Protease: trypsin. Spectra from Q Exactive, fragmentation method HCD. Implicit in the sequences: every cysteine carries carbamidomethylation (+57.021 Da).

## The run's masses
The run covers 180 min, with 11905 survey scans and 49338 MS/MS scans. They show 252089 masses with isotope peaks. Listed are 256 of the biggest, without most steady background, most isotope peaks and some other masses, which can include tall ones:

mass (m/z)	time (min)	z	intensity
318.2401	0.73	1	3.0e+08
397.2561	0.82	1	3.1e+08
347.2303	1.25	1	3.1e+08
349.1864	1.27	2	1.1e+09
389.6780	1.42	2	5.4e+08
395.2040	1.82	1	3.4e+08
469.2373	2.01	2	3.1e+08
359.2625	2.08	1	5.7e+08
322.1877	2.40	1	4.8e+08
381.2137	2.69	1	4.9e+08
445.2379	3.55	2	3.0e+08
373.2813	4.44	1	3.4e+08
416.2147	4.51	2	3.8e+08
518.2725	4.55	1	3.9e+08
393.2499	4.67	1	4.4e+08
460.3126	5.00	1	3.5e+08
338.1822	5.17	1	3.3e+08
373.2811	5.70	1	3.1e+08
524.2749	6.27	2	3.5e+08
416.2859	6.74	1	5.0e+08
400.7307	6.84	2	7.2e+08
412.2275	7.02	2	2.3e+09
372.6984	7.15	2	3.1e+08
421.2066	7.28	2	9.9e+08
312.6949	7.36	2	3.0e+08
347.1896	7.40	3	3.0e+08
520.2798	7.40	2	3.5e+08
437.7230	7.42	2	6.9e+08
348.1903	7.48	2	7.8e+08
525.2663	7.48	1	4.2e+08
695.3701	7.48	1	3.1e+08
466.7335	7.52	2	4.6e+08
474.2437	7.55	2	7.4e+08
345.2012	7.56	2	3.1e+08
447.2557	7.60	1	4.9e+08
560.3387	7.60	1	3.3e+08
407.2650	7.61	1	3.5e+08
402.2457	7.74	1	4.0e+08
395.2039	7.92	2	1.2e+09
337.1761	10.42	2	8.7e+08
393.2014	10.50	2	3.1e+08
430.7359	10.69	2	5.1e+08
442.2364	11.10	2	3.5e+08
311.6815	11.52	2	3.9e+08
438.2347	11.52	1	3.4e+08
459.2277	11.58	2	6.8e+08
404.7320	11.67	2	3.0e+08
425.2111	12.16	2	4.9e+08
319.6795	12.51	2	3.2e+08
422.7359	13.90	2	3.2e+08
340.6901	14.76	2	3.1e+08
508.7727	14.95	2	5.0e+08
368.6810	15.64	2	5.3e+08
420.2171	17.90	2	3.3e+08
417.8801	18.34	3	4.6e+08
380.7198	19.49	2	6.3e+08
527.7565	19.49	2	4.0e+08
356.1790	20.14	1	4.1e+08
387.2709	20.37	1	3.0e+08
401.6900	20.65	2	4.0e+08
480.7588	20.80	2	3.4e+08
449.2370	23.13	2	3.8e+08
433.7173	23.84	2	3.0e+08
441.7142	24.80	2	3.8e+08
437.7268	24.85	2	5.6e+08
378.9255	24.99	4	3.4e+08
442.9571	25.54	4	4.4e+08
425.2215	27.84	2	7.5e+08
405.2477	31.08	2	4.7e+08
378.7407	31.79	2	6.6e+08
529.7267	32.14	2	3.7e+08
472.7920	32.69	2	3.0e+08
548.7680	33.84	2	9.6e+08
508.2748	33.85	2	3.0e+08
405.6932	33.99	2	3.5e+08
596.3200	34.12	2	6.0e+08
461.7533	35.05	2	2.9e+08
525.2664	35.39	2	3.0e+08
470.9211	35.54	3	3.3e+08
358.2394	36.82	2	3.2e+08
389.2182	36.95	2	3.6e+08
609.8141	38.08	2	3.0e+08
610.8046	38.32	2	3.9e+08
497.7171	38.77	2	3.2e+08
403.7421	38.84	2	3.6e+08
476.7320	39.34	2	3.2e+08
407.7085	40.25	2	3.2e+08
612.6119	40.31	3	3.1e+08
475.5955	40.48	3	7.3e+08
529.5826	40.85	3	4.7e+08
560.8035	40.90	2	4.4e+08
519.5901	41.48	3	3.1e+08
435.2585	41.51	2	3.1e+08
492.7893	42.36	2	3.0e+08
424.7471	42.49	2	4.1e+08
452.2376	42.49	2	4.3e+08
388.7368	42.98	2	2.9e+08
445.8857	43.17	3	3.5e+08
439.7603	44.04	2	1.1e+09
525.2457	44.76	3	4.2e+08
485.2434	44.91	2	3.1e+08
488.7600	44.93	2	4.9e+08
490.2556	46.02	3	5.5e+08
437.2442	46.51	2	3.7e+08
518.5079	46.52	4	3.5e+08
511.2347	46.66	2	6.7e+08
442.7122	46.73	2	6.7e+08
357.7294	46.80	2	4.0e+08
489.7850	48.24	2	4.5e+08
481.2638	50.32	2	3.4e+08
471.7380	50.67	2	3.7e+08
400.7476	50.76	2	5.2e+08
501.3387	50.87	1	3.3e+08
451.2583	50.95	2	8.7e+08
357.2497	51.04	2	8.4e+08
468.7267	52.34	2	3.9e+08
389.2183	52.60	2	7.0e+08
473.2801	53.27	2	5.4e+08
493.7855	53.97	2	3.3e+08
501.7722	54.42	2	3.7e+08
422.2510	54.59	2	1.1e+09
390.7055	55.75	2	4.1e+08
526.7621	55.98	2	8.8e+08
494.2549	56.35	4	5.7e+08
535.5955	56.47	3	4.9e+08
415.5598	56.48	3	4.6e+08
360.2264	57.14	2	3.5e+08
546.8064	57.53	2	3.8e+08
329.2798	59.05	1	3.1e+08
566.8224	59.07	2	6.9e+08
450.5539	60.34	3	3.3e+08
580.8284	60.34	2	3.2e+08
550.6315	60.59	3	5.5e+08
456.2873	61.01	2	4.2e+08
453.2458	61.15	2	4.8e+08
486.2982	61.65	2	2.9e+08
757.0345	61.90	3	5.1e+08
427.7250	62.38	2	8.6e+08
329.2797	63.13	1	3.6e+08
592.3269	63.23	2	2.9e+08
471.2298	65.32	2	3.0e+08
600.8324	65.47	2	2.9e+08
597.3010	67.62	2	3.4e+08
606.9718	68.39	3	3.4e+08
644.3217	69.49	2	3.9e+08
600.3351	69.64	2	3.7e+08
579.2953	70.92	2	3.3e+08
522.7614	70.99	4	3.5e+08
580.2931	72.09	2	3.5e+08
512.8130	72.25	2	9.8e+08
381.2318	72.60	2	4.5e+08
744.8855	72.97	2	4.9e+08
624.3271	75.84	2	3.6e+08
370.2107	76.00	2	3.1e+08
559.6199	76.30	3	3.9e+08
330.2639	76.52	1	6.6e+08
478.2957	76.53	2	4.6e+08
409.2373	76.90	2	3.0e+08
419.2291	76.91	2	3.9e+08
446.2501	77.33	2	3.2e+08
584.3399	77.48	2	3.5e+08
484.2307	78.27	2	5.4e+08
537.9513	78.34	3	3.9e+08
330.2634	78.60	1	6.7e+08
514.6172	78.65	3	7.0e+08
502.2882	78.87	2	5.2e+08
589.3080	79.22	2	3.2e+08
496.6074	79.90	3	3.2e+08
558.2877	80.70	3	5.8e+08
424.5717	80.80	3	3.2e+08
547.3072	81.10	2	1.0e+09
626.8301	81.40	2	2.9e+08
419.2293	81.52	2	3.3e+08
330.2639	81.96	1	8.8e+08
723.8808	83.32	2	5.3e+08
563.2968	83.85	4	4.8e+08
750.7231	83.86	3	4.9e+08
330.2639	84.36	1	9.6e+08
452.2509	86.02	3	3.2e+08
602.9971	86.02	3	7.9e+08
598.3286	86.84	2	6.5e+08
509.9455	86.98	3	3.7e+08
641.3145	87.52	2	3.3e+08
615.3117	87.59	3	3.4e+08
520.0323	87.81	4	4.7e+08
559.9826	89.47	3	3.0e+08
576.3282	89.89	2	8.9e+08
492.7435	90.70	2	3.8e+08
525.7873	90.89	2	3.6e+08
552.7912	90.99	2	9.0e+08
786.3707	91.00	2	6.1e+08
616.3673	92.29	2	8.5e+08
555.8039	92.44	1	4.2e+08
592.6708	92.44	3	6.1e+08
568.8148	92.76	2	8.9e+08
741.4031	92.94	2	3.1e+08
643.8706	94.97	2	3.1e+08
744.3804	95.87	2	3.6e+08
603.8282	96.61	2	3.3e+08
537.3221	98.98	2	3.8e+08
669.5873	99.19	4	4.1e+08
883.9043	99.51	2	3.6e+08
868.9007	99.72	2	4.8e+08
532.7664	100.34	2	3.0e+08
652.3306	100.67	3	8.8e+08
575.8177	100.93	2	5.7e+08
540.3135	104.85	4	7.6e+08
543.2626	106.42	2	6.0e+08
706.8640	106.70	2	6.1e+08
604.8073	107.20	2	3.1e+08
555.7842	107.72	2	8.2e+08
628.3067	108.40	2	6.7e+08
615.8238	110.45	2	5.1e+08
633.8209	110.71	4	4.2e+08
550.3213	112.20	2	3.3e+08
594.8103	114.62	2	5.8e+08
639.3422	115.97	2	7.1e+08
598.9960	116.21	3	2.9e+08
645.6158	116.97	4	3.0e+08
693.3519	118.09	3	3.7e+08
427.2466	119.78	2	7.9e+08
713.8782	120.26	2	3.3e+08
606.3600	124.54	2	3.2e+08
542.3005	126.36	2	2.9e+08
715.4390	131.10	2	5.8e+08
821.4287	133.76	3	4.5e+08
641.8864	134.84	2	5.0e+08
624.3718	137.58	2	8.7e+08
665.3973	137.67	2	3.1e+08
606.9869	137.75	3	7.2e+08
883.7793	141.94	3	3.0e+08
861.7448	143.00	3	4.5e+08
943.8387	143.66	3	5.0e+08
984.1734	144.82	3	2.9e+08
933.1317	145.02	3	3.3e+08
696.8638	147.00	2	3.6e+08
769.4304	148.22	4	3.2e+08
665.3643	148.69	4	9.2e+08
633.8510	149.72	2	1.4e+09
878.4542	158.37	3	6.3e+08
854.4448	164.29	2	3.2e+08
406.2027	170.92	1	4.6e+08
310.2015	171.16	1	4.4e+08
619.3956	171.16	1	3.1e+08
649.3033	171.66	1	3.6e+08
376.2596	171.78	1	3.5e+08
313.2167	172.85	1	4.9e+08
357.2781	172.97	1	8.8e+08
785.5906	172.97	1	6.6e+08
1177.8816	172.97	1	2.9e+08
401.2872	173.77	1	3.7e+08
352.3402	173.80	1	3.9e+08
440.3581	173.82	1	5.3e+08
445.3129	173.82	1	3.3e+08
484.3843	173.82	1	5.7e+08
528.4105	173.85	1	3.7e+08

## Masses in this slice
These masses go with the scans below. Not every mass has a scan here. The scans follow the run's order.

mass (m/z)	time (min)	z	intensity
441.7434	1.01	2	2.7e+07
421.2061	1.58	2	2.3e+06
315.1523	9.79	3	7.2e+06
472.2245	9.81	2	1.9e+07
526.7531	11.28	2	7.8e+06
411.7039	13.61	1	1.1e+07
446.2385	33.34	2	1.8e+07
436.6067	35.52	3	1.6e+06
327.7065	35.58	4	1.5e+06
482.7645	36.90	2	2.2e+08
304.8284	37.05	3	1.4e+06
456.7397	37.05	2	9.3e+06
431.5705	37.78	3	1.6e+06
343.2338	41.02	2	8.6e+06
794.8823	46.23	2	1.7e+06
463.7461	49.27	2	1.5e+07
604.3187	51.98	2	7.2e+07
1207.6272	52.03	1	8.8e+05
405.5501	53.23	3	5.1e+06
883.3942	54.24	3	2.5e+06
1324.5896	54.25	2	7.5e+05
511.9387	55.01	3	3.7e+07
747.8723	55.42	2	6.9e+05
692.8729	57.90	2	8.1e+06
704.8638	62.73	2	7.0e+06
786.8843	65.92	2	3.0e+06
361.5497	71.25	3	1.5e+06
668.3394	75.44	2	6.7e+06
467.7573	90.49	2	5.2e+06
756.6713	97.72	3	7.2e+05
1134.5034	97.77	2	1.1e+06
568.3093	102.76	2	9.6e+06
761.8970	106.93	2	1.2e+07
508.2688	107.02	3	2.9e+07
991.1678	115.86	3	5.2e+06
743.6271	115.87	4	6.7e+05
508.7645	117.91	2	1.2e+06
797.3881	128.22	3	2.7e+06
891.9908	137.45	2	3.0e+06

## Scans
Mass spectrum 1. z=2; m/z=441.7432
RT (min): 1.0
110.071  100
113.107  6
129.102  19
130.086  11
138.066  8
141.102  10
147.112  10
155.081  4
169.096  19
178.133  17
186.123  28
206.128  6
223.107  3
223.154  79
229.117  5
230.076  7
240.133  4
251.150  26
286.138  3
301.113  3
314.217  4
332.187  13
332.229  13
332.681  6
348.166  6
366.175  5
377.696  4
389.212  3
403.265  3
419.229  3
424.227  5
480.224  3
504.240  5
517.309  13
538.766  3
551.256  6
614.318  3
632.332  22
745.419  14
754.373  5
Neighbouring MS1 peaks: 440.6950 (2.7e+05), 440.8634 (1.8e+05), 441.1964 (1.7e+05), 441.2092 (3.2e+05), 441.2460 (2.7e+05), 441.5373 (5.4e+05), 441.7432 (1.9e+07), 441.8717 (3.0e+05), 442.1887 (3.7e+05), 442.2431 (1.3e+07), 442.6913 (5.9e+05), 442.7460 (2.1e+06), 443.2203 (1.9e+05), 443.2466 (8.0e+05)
Fragment annotation: 147.11 y1 +K, 517.31 y4 +AWL, 632.33 y5 +D, 745.42 y6 +I, 251.15 b2 +HI, 366.18 b3 +D, 129.10 y1-H2O, 130.09 y1-NH3, 614.32 y5-H2O, 348.17 b3-H2O, 223.15 a2, 229.12 internal ID, 110.07 Imm-H
Potential peptides:
  HIDAWLK [70%]
  something else [30%]

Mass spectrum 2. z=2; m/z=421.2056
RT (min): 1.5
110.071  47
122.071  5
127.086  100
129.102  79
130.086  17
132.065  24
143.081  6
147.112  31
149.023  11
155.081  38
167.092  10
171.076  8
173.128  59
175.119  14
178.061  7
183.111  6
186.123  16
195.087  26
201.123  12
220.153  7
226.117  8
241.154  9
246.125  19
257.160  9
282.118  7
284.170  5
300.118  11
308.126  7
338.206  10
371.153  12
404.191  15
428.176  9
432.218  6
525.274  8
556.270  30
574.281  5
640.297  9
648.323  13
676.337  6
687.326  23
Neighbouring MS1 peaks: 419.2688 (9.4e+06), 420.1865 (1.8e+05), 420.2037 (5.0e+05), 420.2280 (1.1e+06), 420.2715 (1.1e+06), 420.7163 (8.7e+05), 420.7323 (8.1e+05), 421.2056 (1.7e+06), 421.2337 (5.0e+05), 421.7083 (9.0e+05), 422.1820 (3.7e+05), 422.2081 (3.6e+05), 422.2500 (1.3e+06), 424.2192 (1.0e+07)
Fragment annotation: none
Potential peptides: no peptide assigned

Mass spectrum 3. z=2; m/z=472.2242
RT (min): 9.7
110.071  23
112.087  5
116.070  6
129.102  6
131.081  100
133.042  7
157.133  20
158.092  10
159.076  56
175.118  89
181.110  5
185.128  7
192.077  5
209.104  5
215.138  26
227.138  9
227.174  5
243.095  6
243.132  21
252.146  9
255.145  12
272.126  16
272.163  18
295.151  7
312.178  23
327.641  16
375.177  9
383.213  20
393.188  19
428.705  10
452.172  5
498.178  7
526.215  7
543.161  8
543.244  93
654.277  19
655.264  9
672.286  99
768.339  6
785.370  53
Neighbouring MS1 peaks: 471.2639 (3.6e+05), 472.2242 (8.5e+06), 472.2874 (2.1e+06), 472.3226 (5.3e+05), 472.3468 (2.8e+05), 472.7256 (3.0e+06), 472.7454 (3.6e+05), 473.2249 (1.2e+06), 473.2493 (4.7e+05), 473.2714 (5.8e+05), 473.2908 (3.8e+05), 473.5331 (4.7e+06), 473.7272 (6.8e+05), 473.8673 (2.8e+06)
Fragment annotation: 175.12 y1 +R, 312.18 y2 +H, 383.21 y3 +A, 543.24 y4 +C, 272.13 y4++, 672.29 y5 +E, 785.37 y6 +L, 393.19 y6++, 428.71 y7++ +A, 159.08 b2 +SA, 272.16 b3 +L, 158.09 y1-NH3, 295.15 y2-NH3, 526.22 y4-NH3, 654.28 y5-H2O, 655.26 y5-NH3, 327.64 y5-H2O++, 768.34 y6-NH3, 131.08 a2, 157.13 internal AL-CO, 185.13 internal AL, 209.10 internal AH, 215.14 internal LE-CO, 243.13 internal LE, 498.18 internal ECAH, 110.07 Imm-H, 112.09 Imm-R-NH3, 133.04 Imm-C(cam)
Potential peptides:
  SALECAHR [99%]

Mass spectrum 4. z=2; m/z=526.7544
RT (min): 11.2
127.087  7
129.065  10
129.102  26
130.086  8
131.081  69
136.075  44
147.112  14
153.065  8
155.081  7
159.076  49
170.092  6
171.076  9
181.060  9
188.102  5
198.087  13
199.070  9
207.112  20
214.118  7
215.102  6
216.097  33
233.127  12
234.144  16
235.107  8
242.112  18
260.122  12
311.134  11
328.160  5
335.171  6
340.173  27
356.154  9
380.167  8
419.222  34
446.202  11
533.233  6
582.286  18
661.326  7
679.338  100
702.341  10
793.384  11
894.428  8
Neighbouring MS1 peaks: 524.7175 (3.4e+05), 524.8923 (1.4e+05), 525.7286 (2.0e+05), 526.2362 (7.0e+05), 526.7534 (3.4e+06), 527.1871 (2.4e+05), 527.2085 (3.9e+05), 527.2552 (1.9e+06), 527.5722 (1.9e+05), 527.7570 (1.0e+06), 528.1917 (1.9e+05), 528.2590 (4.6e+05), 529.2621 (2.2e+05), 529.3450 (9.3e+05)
Fragment annotation: 147.11 y1 +K, 234.14 y2 +S, 419.22 y4 +GQ, 582.29 y5 +Y, 679.34 y6 +P, 340.17 y6++, 793.38 y7 +N, 894.43 y8 +T, 159.08 b2 +SA, 260.12 b3 +T, 129.10 y1-H2O, 130.09 y1-NH3, 661.33 y6-H2O, 242.11 b3-H2O, 356.15 b4-H2O, 131.08 a2, 188.10 internal TN-CO, 198.09 internal TN-H2O, 216.10 internal TN, 446.20 internal PYGQ, 533.23 internal PYGQS, 136.08 Imm-Y
Potential peptides:
  SATNPYGQSK [99%]

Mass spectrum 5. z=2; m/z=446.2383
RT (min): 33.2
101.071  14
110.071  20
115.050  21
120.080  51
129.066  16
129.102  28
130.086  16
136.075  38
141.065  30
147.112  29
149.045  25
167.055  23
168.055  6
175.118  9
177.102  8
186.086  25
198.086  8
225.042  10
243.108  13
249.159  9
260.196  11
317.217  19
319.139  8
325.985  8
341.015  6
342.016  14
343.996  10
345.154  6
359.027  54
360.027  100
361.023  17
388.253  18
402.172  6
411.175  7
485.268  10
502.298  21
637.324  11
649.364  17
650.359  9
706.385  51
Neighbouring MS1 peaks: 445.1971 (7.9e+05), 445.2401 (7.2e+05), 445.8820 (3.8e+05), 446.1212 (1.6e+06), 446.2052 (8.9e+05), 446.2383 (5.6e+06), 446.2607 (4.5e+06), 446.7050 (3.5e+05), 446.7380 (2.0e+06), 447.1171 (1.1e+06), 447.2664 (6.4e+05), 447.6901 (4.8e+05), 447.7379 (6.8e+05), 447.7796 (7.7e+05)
Fragment annotation: 147.11 y1 +K, 260.20 y2 +L, 317.22 y3 +G, 388.25 y4 +A, 502.30 y5 +N, 649.36 y6 +F, 706.39 y7 +G, 115.05 b2 +GG, 186.09 b3 +A, 243.11 b4 +G, 129.10 y1-H2O, 130.09 y1-NH3, 485.27 y5-NH3, 319.14 internal GFN, 120.08 Imm-F
Potential peptides:
  GGAGFNAGLK [99%]

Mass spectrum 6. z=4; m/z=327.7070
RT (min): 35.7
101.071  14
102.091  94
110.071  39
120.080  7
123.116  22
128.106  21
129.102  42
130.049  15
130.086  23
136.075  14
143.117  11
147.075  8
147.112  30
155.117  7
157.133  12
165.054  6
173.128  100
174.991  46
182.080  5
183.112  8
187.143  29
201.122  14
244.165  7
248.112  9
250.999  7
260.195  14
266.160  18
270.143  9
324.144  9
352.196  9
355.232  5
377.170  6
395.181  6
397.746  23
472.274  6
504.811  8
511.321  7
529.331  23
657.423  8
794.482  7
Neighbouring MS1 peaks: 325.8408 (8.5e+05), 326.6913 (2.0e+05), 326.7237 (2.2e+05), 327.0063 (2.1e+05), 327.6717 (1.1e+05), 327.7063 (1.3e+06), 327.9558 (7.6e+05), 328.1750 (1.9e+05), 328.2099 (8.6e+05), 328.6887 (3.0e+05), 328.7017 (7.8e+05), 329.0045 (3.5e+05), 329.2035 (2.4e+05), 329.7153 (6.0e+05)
Fragment annotation: 147.11 y1 +K, 260.20 y2 +I, 529.33 y5 +PTA, 657.42 y6 +K, 794.48 y7 +H, 397.75 y7++, 504.81 y9++ +TI, 201.12 b2 +VT, 129.10 y1-H2O, 130.09 y1-NH3, 511.32 y5-H2O, 183.11 b2-H2O, 173.13 a2, 266.16 internal HK, 270.14 internal PTA, 352.20 internal TIH, 110.07 Imm-H
Potential peptides:
  VTVTIHKPTAIK [99%]

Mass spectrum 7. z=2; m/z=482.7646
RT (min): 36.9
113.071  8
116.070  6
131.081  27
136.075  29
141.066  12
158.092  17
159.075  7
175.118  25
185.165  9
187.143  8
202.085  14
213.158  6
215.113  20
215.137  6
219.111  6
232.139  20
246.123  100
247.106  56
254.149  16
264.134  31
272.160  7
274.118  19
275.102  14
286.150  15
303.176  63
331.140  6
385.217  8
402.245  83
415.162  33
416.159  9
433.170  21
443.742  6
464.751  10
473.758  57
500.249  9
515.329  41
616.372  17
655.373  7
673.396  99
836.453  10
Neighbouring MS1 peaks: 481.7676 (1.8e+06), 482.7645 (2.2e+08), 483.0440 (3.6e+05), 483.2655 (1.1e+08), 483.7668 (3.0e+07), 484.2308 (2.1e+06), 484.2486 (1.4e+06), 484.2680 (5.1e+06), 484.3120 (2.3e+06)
Fragment annotation: 175.12 y1 +R, 232.14 y2 +G, 303.18 y3 +A, 402.25 y4 +V, 515.33 y5 +L, 616.37 y6 +T, 673.40 y7 +G, 836.45 y8 +Y, 158.09 y1-NH3, 215.11 y2-NH3, 286.15 y3-NH3, 385.22 y4-NH3, 274.12 b2-H2O, 275.10 b2-NH3, 331.14 b3-H2O, 433.17 b4-NH3, 264.13 a2, 473.76 precursor-H2O++, 131.08 internal GT-CO, 141.07 internal GT-H2O, 159.08 internal GT, 185.17 internal LV-CO, 187.14 internal TL-CO, 213.16 internal LV, 215.14 internal TL, 254.15 internal GTL-H2O, 272.16 internal GTL, 136.08 Imm-Y
Potential peptides:
  QYGTLVAGR [99%]

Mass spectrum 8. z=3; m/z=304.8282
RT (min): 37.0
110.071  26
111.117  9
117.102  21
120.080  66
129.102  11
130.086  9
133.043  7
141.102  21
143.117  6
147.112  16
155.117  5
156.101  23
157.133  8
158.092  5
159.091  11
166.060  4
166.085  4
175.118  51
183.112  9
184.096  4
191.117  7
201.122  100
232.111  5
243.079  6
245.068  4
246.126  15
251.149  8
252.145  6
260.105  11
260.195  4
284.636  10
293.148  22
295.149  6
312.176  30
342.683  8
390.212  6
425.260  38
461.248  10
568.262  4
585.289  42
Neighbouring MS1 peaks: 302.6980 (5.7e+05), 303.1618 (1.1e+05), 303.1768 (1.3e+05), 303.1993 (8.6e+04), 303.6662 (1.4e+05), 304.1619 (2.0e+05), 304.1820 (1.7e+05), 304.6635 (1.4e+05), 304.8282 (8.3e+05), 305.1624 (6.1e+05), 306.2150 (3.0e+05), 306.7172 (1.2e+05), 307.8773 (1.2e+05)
Fragment annotation: 175.12 y1 +R, 312.18 y2 +H, 425.26 y3 +I, 585.29 y4 +C, 293.15 y4++, 342.68 y5++ +V, 158.09 y1-NH3, 295.15 y2-NH3, 568.26 y4-NH3, 284.64 y4-NH3++, 201.12 a2, 232.11 internal VC-CO, 251.15 internal IH, 260.11 internal VC, 110.07 Imm-H, 133.04 Imm-C(cam)
Potential peptides:
  DIVCIHR [99%]

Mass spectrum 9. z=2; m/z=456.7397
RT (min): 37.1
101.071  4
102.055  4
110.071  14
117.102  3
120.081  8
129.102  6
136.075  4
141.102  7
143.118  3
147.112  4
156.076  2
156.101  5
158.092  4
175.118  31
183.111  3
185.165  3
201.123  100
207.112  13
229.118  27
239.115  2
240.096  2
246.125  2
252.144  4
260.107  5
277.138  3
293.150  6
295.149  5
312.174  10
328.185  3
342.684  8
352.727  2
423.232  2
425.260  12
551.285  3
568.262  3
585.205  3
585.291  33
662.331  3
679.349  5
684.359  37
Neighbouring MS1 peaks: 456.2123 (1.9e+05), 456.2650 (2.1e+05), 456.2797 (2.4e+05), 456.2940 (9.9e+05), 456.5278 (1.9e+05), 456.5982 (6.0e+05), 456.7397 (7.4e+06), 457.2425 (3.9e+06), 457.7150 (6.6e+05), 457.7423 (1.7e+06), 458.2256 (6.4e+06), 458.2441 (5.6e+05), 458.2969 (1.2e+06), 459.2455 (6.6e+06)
Same neutral mass as scan 8, at another charge and at about the same time. Shared peaks include that scan's y1, y2, y3, y4, y4++ and y5++.
Fragment annotation: 175.12 y1 +R, 312.17 y2 +H, 425.26 y3 +I, 585.29 y4 +C, 293.15 y4++, 684.36 y5 +V, 342.68 y5++, 229.12 b2 +DI, 328.19 b3 +V, 158.09 y1-NH3, 295.15 y2-NH3, 568.26 y4-NH3, 201.12 a2, 260.11 internal VC, 110.07 Imm-H
Potential peptides:
  DIVCIHR [98%]

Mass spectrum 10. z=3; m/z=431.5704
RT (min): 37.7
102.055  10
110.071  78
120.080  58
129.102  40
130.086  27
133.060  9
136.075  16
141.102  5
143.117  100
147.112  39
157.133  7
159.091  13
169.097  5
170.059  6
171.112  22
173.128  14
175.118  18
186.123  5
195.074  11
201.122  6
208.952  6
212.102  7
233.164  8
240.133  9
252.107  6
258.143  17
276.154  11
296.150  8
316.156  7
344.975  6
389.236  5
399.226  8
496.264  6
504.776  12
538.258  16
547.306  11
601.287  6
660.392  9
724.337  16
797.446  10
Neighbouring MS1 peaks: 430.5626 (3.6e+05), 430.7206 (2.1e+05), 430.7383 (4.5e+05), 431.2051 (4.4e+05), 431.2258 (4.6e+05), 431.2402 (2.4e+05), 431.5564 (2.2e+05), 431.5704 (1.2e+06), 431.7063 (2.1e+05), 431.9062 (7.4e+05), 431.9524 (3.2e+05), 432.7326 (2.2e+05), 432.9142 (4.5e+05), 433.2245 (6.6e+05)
Fragment annotation: 147.11 y1 +K, 276.15 y2 +E, 389.24 y3 +L, 547.31 y5 +SA, 660.39 y6 +L, 797.45 y7 +H, 399.23 y7++, 504.78 y9++ +PN, 171.11 b2 +AV, 129.10 y1-H2O, 130.09 y1-NH3, 258.14 y2-H2O, 496.26 y9-NH3++, 143.12 a2, 173.13 internal LS-CO, 201.12 internal LS, 212.10 internal NP, 252.11 internal NH, 102.06 Imm-E, 110.07 Imm-H
Potential peptides:
  AVNPNHLSALEK [99%]

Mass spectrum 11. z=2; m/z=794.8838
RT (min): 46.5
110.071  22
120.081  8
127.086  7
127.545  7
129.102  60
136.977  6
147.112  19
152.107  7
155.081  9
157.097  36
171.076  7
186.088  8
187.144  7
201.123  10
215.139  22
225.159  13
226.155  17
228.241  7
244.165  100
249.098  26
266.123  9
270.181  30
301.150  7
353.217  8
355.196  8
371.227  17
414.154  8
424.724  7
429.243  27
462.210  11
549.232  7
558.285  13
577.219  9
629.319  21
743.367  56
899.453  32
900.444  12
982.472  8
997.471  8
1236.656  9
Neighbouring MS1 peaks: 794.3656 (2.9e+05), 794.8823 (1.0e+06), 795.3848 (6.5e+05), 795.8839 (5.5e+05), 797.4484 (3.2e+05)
Fragment annotation: 147.11 y1 +K, 244.17 y2 +P, 429.24 y4 +GQ, 558.29 y5 +E, 629.32 y6 +A, 743.37 y7 +N, 899.45 y9 +GV, 157.10 b2 +GV, 270.18 b3 +L, 371.23 b4 +T, 226.16 y2-H2O, 355.20 y3-NH3, 353.22 b4-H2O, 129.10 a2, 186.09 internal NA, 187.14 internal LT-CO, 215.14 internal LT
Potential peptides:
  GVLTGDM[Oxidation]GVNAEGQPK [99%]

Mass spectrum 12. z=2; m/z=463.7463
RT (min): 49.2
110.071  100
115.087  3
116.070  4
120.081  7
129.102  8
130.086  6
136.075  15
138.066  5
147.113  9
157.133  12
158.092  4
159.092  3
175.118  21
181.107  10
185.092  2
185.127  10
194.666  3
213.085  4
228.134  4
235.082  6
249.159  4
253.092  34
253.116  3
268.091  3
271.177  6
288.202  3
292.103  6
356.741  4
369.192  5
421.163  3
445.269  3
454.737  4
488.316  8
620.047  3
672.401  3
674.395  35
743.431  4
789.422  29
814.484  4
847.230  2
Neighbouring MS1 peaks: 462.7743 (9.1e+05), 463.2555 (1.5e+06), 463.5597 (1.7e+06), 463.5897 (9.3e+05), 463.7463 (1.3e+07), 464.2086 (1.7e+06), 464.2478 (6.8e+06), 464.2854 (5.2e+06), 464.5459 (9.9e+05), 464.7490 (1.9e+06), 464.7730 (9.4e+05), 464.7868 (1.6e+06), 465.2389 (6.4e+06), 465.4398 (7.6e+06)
Fragment annotation: 175.12 y1 +R, 288.20 y2 +L, 488.32 y4 +TV, 674.40 y5 +W, 789.42 y6 +D, 253.09 b2 +HD, 158.09 y1-NH3, 271.18 y2-NH3, 235.08 b2-H2O, 421.16 b3-H2O, 454.74 precursor-H2O++, 110.07 Imm-H, 159.09 Imm-W
Potential peptides:
  HDWTVLR [99%]

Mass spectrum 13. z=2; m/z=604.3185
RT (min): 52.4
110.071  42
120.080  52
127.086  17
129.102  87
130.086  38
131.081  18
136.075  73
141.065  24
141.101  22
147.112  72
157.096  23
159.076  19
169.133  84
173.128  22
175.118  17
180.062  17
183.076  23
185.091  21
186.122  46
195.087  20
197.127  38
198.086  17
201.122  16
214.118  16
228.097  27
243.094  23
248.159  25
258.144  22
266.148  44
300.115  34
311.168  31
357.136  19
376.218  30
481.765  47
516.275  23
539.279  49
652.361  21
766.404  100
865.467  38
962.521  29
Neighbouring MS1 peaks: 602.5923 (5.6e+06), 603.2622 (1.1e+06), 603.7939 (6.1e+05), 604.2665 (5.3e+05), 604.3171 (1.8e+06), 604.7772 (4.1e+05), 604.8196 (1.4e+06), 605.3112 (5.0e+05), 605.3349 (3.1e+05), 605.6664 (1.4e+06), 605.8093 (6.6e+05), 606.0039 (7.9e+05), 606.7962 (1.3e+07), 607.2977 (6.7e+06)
Fragment annotation: 147.11 y1 +K, 248.16 y2 +T, 376.22 y4 +GA, 539.28 y5 +Y, 652.36 y6 +L, 766.40 y7 +N, 865.47 y8 +V, 962.52 y9 +P, 481.77 y9++, 159.08 b2 +AS, 129.10 y1-H2O, 130.09 y1-NH3, 516.28 y10-H2O++, 141.07 b2-H2O, 228.10 b3-H2O, 131.08 a2, 157.10 internal SP-CO, 169.13 internal PV-CO, 185.09 internal SP, 186.12 internal VN-CO, 197.13 internal PV, 214.12 internal VN, 311.17 internal PVN, 136.08 Imm-Y
Potential peptides:
  ASSPVNLYGATK [99%]

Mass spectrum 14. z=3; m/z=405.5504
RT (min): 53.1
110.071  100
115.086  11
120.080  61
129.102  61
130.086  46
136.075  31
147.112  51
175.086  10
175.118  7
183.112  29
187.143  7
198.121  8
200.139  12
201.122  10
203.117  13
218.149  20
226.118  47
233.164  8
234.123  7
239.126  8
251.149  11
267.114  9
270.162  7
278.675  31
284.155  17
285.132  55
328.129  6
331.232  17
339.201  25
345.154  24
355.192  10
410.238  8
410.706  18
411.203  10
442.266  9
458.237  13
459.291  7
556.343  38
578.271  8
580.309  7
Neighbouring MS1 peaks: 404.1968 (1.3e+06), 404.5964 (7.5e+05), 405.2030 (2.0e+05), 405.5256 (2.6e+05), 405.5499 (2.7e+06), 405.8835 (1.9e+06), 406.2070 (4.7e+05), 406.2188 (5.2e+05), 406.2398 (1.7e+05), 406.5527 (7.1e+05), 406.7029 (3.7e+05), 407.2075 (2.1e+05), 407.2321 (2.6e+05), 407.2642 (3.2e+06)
Fragment annotation: 147.11 y1 +K, 218.15 y2 +A, 331.23 y3 +L, 459.29 y4 +Q, 556.34 y5 +P, 278.68 y5++, 129.10 y1-H2O, 130.09 y1-NH3, 200.14 y2-H2O, 201.12 y2-NH3, 442.27 y4-NH3, 270.16 y5-NH3++, 345.15 b3-CH4SO, 458.24 b4-CH4SO, 267.11 a2, 198.12 internal PQ-CO, 226.12 internal PQ, 251.15 internal LH, 339.20 internal PQL, 410.24 internal PQLA, 110.07 Imm-H, 120.08 Imm-F
Potential peptides:
  M[Oxidation]FNLHPQLAK [99%]

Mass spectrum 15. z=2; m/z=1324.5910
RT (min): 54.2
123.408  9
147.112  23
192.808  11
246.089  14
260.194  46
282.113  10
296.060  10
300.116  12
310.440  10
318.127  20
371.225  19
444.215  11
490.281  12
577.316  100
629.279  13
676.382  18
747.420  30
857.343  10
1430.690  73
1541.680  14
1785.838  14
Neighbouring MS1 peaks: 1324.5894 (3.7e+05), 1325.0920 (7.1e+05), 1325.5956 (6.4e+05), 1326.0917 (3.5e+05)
Fragment annotation: 147.11 y1 +K, 260.19 y2 +L, 490.28 y4 +TE, 577.32 y5 +S, 676.38 y6 +V, 747.42 y7 +A, 1430.69 y13, 246.09 b2 +MN, 371.23 y3-H2O, 300.12 internal STE-H2O, 318.13 internal STE
Potential peptides:
  MNSADNNQNTQPQNQTDAVSTELK [90%]

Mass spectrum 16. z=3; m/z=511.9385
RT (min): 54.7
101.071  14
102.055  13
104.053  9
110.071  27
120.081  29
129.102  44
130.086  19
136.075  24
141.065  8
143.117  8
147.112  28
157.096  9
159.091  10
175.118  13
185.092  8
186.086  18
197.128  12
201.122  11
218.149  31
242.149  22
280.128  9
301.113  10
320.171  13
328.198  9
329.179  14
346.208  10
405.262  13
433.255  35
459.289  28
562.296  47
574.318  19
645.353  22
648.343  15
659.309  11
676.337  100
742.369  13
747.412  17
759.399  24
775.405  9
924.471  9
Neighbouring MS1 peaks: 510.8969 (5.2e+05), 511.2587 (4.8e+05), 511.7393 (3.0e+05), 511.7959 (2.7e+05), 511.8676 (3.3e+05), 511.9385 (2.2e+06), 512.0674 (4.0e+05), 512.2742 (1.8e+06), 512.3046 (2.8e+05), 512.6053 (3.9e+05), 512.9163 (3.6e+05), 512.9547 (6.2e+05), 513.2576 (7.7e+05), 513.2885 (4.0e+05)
Fragment annotation: 147.11 y1 +K, 218.15 y2 +A, 346.21 y3 +Q, 459.29 y4 +L, 574.32 y5 +D, 645.35 y6 +A, 759.40 y7 +N, 320.17 b2 +RY, 433.26 b3 +L, 562.30 b4 +E, 676.34 b5 +N, 775.41 b6 +V, 129.10 y1-H2O, 130.09 y1-NH3, 201.12 y2-NH3, 328.20 y3-H2O, 329.18 y3-NH3, 742.37 y7-NH3, 659.31 b5-NH3, 405.26 a3, 648.34 a5, 747.41 a6, 186.09 internal NA, 242.15 internal LQ, 301.11 internal NAD, 101.07 Imm-Q, 102.06 Imm-E, 136.08 Imm-Y
Potential peptides:
  RYLENVNADLQAK [99%]

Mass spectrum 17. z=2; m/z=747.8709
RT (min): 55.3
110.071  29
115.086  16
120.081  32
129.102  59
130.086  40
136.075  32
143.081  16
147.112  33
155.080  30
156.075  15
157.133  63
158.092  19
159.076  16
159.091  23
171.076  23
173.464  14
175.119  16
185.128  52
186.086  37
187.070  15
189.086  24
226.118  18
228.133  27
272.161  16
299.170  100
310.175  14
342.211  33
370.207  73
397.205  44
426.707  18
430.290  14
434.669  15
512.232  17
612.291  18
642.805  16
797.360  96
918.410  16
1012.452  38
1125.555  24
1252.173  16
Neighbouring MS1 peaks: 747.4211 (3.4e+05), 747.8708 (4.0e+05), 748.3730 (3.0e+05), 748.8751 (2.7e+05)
Fragment annotation: 147.11 y1 +K, 310.18 y2 +Y, 397.21 y3 +S, 512.23 y4 +N[Deamidated], 797.36 y7 +PST, 1012.45 y9 +TN, 185.13 b2 +AL, 299.17 b3 +N, 370.21 b4 +A, 129.10 y1-H2O, 130.09 y1-NH3, 157.13 a2, 342.21 a4, 158.09 internal NA-CO, 171.08 internal ST-H2O, 186.09 internal NA, 189.09 internal ST, 228.13 internal LN, 136.08 Imm-Y
Potential peptides:
  ALNAITNPSTN[Deamidated]SYK [98%]

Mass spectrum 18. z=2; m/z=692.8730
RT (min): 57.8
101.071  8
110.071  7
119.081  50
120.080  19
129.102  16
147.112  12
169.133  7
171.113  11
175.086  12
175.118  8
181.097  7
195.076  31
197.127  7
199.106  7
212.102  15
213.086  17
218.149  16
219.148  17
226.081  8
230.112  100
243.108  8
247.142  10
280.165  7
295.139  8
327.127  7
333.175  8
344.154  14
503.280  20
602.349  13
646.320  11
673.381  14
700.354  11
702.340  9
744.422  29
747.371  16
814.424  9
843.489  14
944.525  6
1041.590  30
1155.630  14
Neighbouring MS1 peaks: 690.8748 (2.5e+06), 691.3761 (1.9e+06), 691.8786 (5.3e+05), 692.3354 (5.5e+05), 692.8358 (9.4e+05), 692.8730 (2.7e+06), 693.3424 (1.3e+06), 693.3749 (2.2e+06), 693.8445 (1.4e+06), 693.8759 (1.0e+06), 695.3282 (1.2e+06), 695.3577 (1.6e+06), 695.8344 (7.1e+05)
Fragment annotation: 147.11 y1 +K, 218.15 y2 +A, 333.18 y3 +D, 503.28 y5 +GL, 602.35 y6 +V, 673.38 y7 +A, 744.42 y8 +A, 843.49 y9 +V, 1041.59 y11 +PT, 1155.63 y12 +N, 230.11 b2 +TQ, 344.15 b3 +N, 129.10 y1-H2O, 212.10 b2-H2O, 213.09 b2-NH3, 327.13 b3-NH3, 171.11 internal VA, 181.10 internal PT-H2O, 199.11 internal PT, 243.11 internal QN, 101.07 Imm-Q
Potential peptides:
  TQNPTVAAVGLDAK [99%]

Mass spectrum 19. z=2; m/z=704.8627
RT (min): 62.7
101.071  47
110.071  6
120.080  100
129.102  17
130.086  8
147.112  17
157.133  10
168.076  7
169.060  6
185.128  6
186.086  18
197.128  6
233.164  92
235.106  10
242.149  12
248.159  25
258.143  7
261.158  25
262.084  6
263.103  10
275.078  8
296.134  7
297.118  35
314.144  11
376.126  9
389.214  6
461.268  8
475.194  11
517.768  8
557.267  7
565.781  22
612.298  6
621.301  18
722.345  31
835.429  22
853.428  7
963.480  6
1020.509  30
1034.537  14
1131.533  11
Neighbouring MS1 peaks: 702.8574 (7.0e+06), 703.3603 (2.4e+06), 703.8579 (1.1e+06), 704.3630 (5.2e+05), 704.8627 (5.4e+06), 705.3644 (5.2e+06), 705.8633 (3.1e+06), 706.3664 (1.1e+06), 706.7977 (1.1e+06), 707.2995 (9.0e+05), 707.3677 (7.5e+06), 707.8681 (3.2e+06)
Fragment annotation: 147.11 y1 +K, 248.16 y2 +T, 461.27 y4 +NV, 621.30 y5 +C, 722.35 y6 +T, 835.43 y7 +L, 963.48 y8 +Q, 1020.51 y9 +G, 261.16 b2 +FL, 389.21 b3 +Q, 129.10 y1-H2O, 130.09 y1-NH3, 1131.53 y10-NH3, 565.78 y10-H2O++, 557.27 b5-NH3, 233.16 a2, 186.09 internal QG, 242.15 internal LQ, 262.08 internal TC, 275.08 internal CN, 314.14 internal QGQ, 376.13 internal TCN, 475.19 internal TCNV, 101.07 Imm-Q, 120.08 Imm-F
Potential peptides:
  FLQGQLTCNVTK [99%]

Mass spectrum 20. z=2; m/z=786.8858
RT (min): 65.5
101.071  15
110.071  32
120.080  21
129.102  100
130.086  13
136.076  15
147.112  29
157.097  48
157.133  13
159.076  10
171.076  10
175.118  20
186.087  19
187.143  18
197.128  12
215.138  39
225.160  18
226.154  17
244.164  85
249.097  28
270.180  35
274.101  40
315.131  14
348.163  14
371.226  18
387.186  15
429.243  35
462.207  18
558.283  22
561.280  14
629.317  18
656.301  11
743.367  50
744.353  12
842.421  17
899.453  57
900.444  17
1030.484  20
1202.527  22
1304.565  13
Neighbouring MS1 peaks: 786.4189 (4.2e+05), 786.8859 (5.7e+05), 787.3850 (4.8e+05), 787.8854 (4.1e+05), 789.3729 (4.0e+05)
Compared with scan 11, this peptide measures about 16.00 Da lighter. The peaks in common include that scan's b4, y1, y2, y4, y5, y6, y7 and y9.
Fragment annotation: 147.11 y1 +K, 244.16 y2 +P, 429.24 y4 +GQ, 558.28 y5 +E, 629.32 y6 +A, 743.37 y7 +N, 899.45 y9 +GV, 1030.48 y10 +M, 157.10 b2 +GV, 270.18 b3 +L, 371.23 b4 +T, 130.09 y1-NH3, 226.15 y2-H2O, 656.30 b7-H2O, 129.10 a2, 159.08 internal TG, 186.09 internal NA, 187.14 internal LT-CO, 197.13 internal LT-H2O, 215.14 internal LT, 274.10 internal TGD, 315.13 internal NAE, 387.19 internal LTGD, 101.07 Imm-Q
Potential peptides:
  GVLTGDMGVNAEGQPK [99%]

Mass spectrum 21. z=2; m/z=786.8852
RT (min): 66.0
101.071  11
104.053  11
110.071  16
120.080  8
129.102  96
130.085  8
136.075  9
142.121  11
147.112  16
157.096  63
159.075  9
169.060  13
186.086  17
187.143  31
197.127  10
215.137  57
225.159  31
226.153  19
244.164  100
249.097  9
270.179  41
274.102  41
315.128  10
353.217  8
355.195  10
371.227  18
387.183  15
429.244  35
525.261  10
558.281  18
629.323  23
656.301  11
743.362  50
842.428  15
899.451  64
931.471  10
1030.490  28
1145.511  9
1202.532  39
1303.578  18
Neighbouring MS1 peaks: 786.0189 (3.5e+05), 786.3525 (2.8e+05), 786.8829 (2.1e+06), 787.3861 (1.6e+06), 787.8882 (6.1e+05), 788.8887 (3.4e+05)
The same precursor as scan 20. Shared peaks include scan 20's y1, y2, y4, y5, y6, y7, y9 and y10.
Fragment annotation: 147.11 y1 +K, 244.16 y2 +P, 429.24 y4 +GQ, 558.28 y5 +E, 629.32 y6 +A, 743.36 y7 +N, 842.43 y8 +V, 899.45 y9 +G, 1030.49 y10 +M, 1145.51 y11 +D, 1202.53 y12 +G, 1303.58 y13 +T, 157.10 b2 +GV, 270.18 b3 +L, 371.23 b4 +T, 130.09 y1-NH3, 226.15 y2-H2O, 355.20 y3-NH3, 353.22 b4-H2O, 525.26 b6-H2O, 656.30 b7-H2O, 129.10 a2, 159.08 internal TG, 186.09 internal NA, 187.14 internal LT-CO, 197.13 internal LT-H2O, 215.14 internal LT, 274.10 internal TGD, 315.13 internal NAE, 387.18 internal LTGD, 101.07 Imm-Q, 104.05 Imm-M
Potential peptides:
  GVLTGDMGVNAEGQPK [99%]

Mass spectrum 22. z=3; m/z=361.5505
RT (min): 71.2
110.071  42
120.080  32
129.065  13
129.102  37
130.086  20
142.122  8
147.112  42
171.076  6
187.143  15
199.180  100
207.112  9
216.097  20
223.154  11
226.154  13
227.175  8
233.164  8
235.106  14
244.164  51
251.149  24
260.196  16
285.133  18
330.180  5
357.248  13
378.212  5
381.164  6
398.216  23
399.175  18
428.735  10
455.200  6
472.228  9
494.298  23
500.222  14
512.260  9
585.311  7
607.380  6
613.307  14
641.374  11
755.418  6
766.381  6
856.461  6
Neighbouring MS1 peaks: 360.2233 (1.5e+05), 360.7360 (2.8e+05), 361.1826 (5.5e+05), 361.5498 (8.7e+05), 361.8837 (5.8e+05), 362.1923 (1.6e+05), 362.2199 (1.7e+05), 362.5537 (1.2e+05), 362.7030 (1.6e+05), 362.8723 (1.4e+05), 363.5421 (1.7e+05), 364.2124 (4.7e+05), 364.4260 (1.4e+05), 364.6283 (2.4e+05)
Fragment annotation: 147.11 y1 +K, 244.16 y2 +P, 357.25 y3 +L, 641.37 y5 +FH, 755.42 y6 +N, 378.21 y6++, 856.46 y7 +T, 428.74 y7++, 227.18 b2 +LI, 129.10 y1-H2O, 130.09 y1-NH3, 226.15 y2-H2O, 199.18 a2, 216.10 internal TN, 223.15 internal HL-CO, 251.15 internal HL, 285.13 internal FH, 398.22 internal FHL, 399.18 internal NFH, 500.22 internal TNFH, 512.26 internal NFHL, 110.07 Imm-H, 120.08 Imm-F
Potential peptides:
  LITNFHLPK [99%]

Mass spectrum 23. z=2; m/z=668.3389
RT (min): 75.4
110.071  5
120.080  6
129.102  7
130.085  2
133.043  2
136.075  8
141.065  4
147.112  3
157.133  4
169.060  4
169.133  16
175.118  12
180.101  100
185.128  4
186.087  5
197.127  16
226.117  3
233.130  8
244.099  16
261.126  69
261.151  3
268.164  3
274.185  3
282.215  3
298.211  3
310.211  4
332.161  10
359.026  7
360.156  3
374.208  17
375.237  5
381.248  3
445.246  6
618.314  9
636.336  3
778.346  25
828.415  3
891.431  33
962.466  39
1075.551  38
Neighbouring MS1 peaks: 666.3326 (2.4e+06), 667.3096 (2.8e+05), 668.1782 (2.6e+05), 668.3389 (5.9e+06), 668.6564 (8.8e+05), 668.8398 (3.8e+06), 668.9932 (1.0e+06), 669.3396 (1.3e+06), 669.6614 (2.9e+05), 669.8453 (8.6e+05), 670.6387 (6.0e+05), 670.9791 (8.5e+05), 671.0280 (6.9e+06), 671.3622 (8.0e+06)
Fragment annotation: 175.12 y1 +R, 274.19 y2 +V, 375.24 y3 +T, 618.31 y5 +NE, 778.35 y6 +C, 891.43 y7 +L, 962.47 y8 +A, 1075.55 y9 +I, 261.13 b2 +LM[Oxidation], 374.21 b3 +I, 445.25 b4 +A, 197.13 b2-CH4SO, 310.21 b3-CH4SO, 381.25 b4-CH4SO, 233.13 a2, 636.34 precursor-CH4SO++, 157.13 internal IA-CO, 185.13 internal IA, 298.21 internal IAL, 332.16 internal M[Oxidation]IA, 133.04 Imm-C(cam)
Potential peptides:
  LM[Oxidation]IALCNETVR [99%]

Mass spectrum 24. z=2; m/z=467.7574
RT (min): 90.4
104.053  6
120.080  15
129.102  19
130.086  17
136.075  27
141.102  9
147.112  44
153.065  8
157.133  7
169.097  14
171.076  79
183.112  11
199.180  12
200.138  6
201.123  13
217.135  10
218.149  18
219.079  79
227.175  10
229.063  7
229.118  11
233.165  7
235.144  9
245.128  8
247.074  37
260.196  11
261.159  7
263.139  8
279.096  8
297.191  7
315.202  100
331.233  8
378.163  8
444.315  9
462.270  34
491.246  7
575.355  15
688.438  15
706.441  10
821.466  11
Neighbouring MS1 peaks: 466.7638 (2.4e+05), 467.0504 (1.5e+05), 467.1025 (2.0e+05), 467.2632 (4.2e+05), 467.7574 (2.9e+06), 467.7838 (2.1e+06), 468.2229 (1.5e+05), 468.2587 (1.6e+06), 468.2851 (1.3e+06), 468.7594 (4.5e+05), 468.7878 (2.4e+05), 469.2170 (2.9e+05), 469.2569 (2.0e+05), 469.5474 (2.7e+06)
Fragment annotation: 147.11 y1 +K, 218.15 y2 +A, 315.20 y3 +P, 462.27 y4 +F, 575.36 y5 +I, 688.44 y6 +I, 247.07 b2 +DM, 129.10 y1-H2O, 130.09 y1-NH3, 200.14 y2-H2O, 201.12 y2-NH3, 297.19 y3-H2O, 229.06 b2-H2O, 219.08 a2, 141.10 internal PA-CO, 169.10 internal PA, 199.18 internal II-CO, 217.14 internal FP-CO, 227.18 internal II, 233.17 internal IF-CO, 245.13 internal FP, 261.16 internal IF, 104.05 Imm-M, 120.08 Imm-F
Potential peptides:
  DMIIFPAK [99%]

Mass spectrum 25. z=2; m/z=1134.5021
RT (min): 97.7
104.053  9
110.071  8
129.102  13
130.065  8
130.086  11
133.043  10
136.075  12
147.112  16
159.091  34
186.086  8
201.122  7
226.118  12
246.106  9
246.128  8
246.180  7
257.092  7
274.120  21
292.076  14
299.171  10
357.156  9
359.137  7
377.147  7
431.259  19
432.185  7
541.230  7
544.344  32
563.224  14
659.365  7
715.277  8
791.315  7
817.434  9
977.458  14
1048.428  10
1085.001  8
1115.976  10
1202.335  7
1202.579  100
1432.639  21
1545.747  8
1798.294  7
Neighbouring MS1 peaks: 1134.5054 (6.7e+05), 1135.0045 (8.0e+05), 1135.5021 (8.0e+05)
Fragment annotation: 147.11 y1 +K, 246.18 y2 +V, 431.26 y4 +GQ, 544.34 y5 +L, 659.37 y6 +D, 817.43 y8 +GT, 977.46 y9 +C, 1202.58 y11 +PQ, 1432.64 y13 +TE, 1545.75 y14 +L, 274.12 b2 +WS, 432.19 b4 +GT, 563.22 b5 +M, 129.10 y1-H2O, 130.09 y1-NH3, 1048.43 b9-H2O, 246.13 a2, 186.09 internal GQ, 226.12 internal PQ, 246.11 internal SGT, 292.08 internal MC, 299.17 internal LGQ, 377.15 internal SGTM, 104.05 Imm-M, 133.04 Imm-C(cam), 159.09 Imm-W
Potential peptides:
  WSGTMCLTEPQCGTDLGQVK [99%]

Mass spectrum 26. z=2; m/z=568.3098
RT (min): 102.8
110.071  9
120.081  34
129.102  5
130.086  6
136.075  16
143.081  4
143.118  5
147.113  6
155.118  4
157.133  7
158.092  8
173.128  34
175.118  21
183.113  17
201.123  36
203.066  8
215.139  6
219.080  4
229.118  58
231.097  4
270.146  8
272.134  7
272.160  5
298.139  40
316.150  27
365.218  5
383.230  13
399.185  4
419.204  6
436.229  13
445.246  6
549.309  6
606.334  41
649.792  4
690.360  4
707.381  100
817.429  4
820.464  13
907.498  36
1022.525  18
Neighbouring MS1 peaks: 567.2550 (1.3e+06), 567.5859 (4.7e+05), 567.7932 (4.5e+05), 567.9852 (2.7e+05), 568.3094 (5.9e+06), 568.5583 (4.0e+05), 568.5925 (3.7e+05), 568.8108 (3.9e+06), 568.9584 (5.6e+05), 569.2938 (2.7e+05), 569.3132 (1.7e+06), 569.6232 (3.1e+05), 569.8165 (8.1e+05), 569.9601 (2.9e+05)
Fragment annotation: 175.12 y1 +R, 436.23 y3 +FN, 549.31 y4 +L, 606.33 y5 +G, 707.38 y6 +T, 820.46 y7 +I, 907.50 y8 +S, 1022.53 y9 +D, 229.12 b2 +ID, 316.15 b3 +S, 158.09 y1-NH3, 272.13 y2-NH3, 419.20 y3-NH3, 690.36 y6-NH3, 445.25 y8-H2O++, 298.14 b3-H2O, 201.12 a2, 203.07 internal DS, 215.14 internal IT, 272.16 internal ITG, 120.08 Imm-F
Potential peptides:
  IDSITGLFNR [99%]

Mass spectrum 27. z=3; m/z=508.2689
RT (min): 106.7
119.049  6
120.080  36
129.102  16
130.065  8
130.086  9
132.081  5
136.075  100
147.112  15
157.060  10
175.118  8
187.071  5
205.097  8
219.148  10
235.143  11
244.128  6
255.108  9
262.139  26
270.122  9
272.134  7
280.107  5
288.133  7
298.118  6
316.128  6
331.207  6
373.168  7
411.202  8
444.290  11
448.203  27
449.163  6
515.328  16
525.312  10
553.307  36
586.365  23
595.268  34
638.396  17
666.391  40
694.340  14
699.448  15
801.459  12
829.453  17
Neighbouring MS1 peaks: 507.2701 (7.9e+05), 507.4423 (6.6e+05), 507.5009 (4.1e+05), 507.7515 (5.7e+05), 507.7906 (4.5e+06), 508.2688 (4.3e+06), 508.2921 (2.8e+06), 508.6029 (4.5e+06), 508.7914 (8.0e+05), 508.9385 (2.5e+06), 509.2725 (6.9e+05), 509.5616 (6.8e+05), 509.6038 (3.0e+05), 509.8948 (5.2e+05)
Fragment annotation: 147.11 y1 +K, 262.14 y2 +D, 448.20 y4 +GE, 595.27 y5 +F, 694.34 y6 +V, 272.13 b2 +DR, 553.31 b5 +PLA, 666.39 b6 +L, 829.45 b7 +Y, 129.10 y1-H2O, 130.09 y1-NH3, 244.13 y2-H2O, 373.17 y3-H2O, 255.11 b2-NH3, 525.31 a5, 638.40 a6, 801.46 a7, 187.07 internal GE, 205.10 internal FG, 449.16 internal FGED, 120.08 Imm-F, 136.08 Imm-Y
Potential peptides:
  DRPLALYVFGEDK [99%]
Probable co-eluting peptide: EWLAALGVR [z=2] - 175.12 y1, 316.13 b2, 331.21 y3, 444.29 y4, 515.33 y5, 586.37 y6, 699.45 y7

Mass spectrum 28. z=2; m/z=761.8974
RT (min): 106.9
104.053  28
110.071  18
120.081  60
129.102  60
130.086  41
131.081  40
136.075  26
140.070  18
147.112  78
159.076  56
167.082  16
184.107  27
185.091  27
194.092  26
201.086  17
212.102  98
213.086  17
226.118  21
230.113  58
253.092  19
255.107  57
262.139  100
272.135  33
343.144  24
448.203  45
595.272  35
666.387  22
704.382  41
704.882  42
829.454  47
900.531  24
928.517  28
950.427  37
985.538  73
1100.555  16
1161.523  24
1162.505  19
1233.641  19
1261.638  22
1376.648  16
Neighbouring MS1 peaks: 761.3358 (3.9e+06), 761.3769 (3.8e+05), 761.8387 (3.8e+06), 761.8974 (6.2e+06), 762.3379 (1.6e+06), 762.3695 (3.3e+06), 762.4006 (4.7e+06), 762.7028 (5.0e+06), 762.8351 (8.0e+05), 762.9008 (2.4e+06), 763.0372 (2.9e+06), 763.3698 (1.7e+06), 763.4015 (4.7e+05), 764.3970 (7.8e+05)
Same neutral mass as scan 27, in a different charge state and at about the same time. The peaks in common include scan 27's b2, b6, b7, y1, y2, y4 and y5.
Fragment annotation: 147.11 y1 +K, 262.14 y2 +D, 448.20 y4 +GE, 595.27 y5 +F, 704.38 y12++, 272.14 b2 +DR, 666.39 b6, 829.45 b7 +Y, 928.52 b8 +V, 1261.64 b11 +FGE, 129.10 y1-H2O, 130.09 y1-NH3, 1233.64 y11-H2O, 255.11 b2-NH3, 900.53 a8, 120.08 Imm-F, 136.08 Imm-Y, 704.88 y12++ iso1
Potential peptides:
  DRPLALYVFGEDK [99%]

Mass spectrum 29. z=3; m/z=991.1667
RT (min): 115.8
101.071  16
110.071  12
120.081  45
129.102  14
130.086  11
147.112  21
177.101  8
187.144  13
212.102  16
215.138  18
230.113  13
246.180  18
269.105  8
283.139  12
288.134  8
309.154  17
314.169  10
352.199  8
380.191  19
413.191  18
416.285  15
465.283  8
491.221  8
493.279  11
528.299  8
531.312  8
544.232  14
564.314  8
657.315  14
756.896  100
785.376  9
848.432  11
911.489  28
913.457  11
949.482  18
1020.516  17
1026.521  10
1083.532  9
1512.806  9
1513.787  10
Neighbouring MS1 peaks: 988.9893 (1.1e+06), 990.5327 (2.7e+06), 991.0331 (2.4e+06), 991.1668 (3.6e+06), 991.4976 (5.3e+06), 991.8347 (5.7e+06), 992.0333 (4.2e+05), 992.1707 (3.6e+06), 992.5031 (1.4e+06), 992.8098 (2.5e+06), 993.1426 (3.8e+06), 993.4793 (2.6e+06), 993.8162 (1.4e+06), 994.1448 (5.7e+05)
Fragment annotation: 147.11 y1 +K, 246.18 y2 +V, 416.29 y4 +GI, 531.31 y5 +D, 848.43 y8 +STE, 949.48 y9 +T, 1020.52 y10 +A, 756.90 y15++, 413.19 b3 +FQH, 544.23 b4 +M, 657.32 b5 +I, 785.38 b6 +Q, 1026.52 b8 +QL, 1083.53 b9 +G, 129.10 y1-H2O, 130.09 y1-NH3, 212.10 internal PN, 230.11 internal TQ, 269.11 internal HM, 283.14 internal PNA, 309.15 internal PPN, 380.19 internal PPNA, 493.28 internal PPNAL, 564.31 internal PPNALA, 101.07 Imm-Q, 110.07 Imm-H, 120.08 Imm-F
Potential peptides:
  FQHMIQQLGFTQPPNALATSTEDGIVK [99%]

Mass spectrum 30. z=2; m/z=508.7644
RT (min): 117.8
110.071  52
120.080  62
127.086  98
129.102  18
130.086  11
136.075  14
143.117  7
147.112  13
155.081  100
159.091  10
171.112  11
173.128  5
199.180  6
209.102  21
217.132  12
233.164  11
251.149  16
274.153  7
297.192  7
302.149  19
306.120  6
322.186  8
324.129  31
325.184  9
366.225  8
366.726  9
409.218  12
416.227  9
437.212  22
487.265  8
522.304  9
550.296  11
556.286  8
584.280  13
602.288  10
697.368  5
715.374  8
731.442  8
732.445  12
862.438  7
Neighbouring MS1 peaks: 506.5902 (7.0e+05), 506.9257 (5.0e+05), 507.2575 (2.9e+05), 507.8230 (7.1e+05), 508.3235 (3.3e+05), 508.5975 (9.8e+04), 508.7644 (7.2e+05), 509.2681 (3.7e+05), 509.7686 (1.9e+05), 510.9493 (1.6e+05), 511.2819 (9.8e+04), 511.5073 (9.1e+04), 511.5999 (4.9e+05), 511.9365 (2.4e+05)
Fragment annotation: 416.23 y3 +HLF, 487.27 y4 +A, 602.29 y5 +D, 715.37 y6 +I, 862.44 y7 +F, 155.08 b2 +GP, 302.15 b3 +F, 584.28 y5-H2O, 697.37 y6-H2O, 127.09 a2, 274.15 a3, 209.10 internal AH, 251.15 internal HL, 322.19 internal AHL, 324.13 internal DAH, 437.21 internal IDAH, 110.07 Imm-H, 120.08 Imm-F
Potential peptides:
  GPFIDAHLF [99%]

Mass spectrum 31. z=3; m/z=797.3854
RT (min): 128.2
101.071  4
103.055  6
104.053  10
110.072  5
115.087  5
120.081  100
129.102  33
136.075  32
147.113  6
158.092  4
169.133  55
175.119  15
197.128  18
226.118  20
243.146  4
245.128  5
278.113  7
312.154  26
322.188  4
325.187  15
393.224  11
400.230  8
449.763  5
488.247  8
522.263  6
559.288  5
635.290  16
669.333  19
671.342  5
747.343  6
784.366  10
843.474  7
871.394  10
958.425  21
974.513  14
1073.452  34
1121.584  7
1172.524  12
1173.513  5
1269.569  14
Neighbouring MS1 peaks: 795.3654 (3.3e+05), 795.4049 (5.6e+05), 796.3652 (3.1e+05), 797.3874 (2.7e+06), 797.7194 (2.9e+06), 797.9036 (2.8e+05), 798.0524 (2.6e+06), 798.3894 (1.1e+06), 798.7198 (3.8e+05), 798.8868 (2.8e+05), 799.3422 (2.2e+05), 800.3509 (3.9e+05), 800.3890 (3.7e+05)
Fragment annotation: 175.12 y1 +R, 322.19 y2 +F, 393.22 y3 +A, 522.26 y4 +E, 669.33 y5 +F, 784.37 y6 +D, 871.39 y7 +S, 958.43 y8 +S, 1073.45 y9 +D, 1172.52 y10 +V, 1269.57 y11 +P, 635.29 y11++, 843.47 b8, 974.51 b9 +M, 1121.58 b10 +F, 158.09 y1-NH3, 169.13 internal PV-CO, 197.13 internal PV, 226.12 internal PQ, 245.13 internal FP, 312.15 internal PVD, 325.19 internal PQV, 488.25 internal PQVY, 559.29 internal PQVYA, 101.07 Imm-Q, 104.05 Imm-M, 120.08 Imm-F, 136.08 Imm-Y
Potential peptides:
  VKPQVYAGMFPVDSSDFEAFR [99%]

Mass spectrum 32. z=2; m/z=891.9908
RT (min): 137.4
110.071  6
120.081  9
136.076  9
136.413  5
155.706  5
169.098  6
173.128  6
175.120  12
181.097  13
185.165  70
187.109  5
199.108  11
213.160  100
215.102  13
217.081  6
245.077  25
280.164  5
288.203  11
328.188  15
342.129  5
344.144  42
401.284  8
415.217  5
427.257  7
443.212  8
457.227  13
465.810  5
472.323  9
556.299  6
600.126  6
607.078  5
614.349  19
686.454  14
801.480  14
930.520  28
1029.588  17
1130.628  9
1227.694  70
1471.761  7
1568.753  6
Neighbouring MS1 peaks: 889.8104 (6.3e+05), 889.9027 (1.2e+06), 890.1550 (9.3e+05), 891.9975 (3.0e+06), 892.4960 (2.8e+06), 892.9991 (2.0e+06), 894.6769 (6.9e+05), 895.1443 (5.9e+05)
Fragment annotation: 175.12 y1 +R, 288.20 y2 +L, 401.28 y3 +I, 472.32 y4 +A, 686.45 y6 +TI, 801.48 y7 +D, 930.52 y8 +E, 1029.59 y9 +V, 1130.63 y10 +T, 1227.69 y11 +P, 614.35 y11++, 1471.76 y13 +DE, 213.16 b2 +VL, 427.26 b4 +VD, 556.30 b5 +E, 185.17 a2, 181.10 internal PT-H2O, 187.11 internal VD-CO, 199.11 internal PT, 215.10 internal VD, 217.08 internal DT, 245.08 internal DE, 328.19 internal LVD, 342.13 internal DEP, 344.14 internal VDE, 457.23 internal LVDE
Potential peptides:
  VLVDEPTVEDTIAILR [99%]

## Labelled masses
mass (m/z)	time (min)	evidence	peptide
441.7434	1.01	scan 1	HIDAWLK (uncertain)
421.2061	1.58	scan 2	not assigned
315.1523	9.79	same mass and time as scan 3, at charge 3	SALECAHR
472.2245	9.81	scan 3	SALECAHR
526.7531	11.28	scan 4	SATNPYGQSK
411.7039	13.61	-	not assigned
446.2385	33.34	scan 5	GGAGFNAGLK
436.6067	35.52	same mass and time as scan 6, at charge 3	VTVTIHKPTAIK
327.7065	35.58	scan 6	VTVTIHKPTAIK
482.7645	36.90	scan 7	QYGTLVAGR
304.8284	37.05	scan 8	DIVCIHR
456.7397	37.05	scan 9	DIVCIHR
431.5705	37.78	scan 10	AVNPNHLSALEK
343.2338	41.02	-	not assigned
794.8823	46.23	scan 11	GVLTGDM[Oxidation]GVNAEGQPK
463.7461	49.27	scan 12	HDWTVLR
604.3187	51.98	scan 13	ASSPVNLYGATK
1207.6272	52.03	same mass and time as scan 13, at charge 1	ASSPVNLYGATK
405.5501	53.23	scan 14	M[Oxidation]FNLHPQLAK
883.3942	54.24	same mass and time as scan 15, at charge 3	MNSADNNQNTQPQNQTDAVSTELK
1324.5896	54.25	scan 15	MNSADNNQNTQPQNQTDAVSTELK
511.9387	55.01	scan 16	RYLENVNADLQAK
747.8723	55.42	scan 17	ALNAITNPSTN[Deamidated]SYK
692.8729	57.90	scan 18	TQNPTVAAVGLDAK
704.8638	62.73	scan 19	FLQGQLTCNVTK
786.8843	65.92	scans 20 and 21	GVLTGDMGVNAEGQPK
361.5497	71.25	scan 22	LITNFHLPK
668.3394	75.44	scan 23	LM[Oxidation]IALCNETVR
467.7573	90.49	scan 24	DMIIFPAK
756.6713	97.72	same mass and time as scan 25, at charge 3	WSGTMCLTEPQCGTDLGQVK
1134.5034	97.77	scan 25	WSGTMCLTEPQCGTDLGQVK
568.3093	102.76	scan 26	IDSITGLFNR
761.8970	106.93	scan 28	DRPLALYVFGEDK
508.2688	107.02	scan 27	DRPLALYVFGEDK
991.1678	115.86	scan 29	FQHMIQQLGFTQPPNALATSTEDGIVK
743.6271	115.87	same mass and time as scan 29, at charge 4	FQHMIQQLGFTQPPNALATSTEDGIVK
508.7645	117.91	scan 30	GPFIDAHLF
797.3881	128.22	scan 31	VKPQVYAGMFPVDSSDFEAFR
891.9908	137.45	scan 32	VLVDEPTVEDTIAILR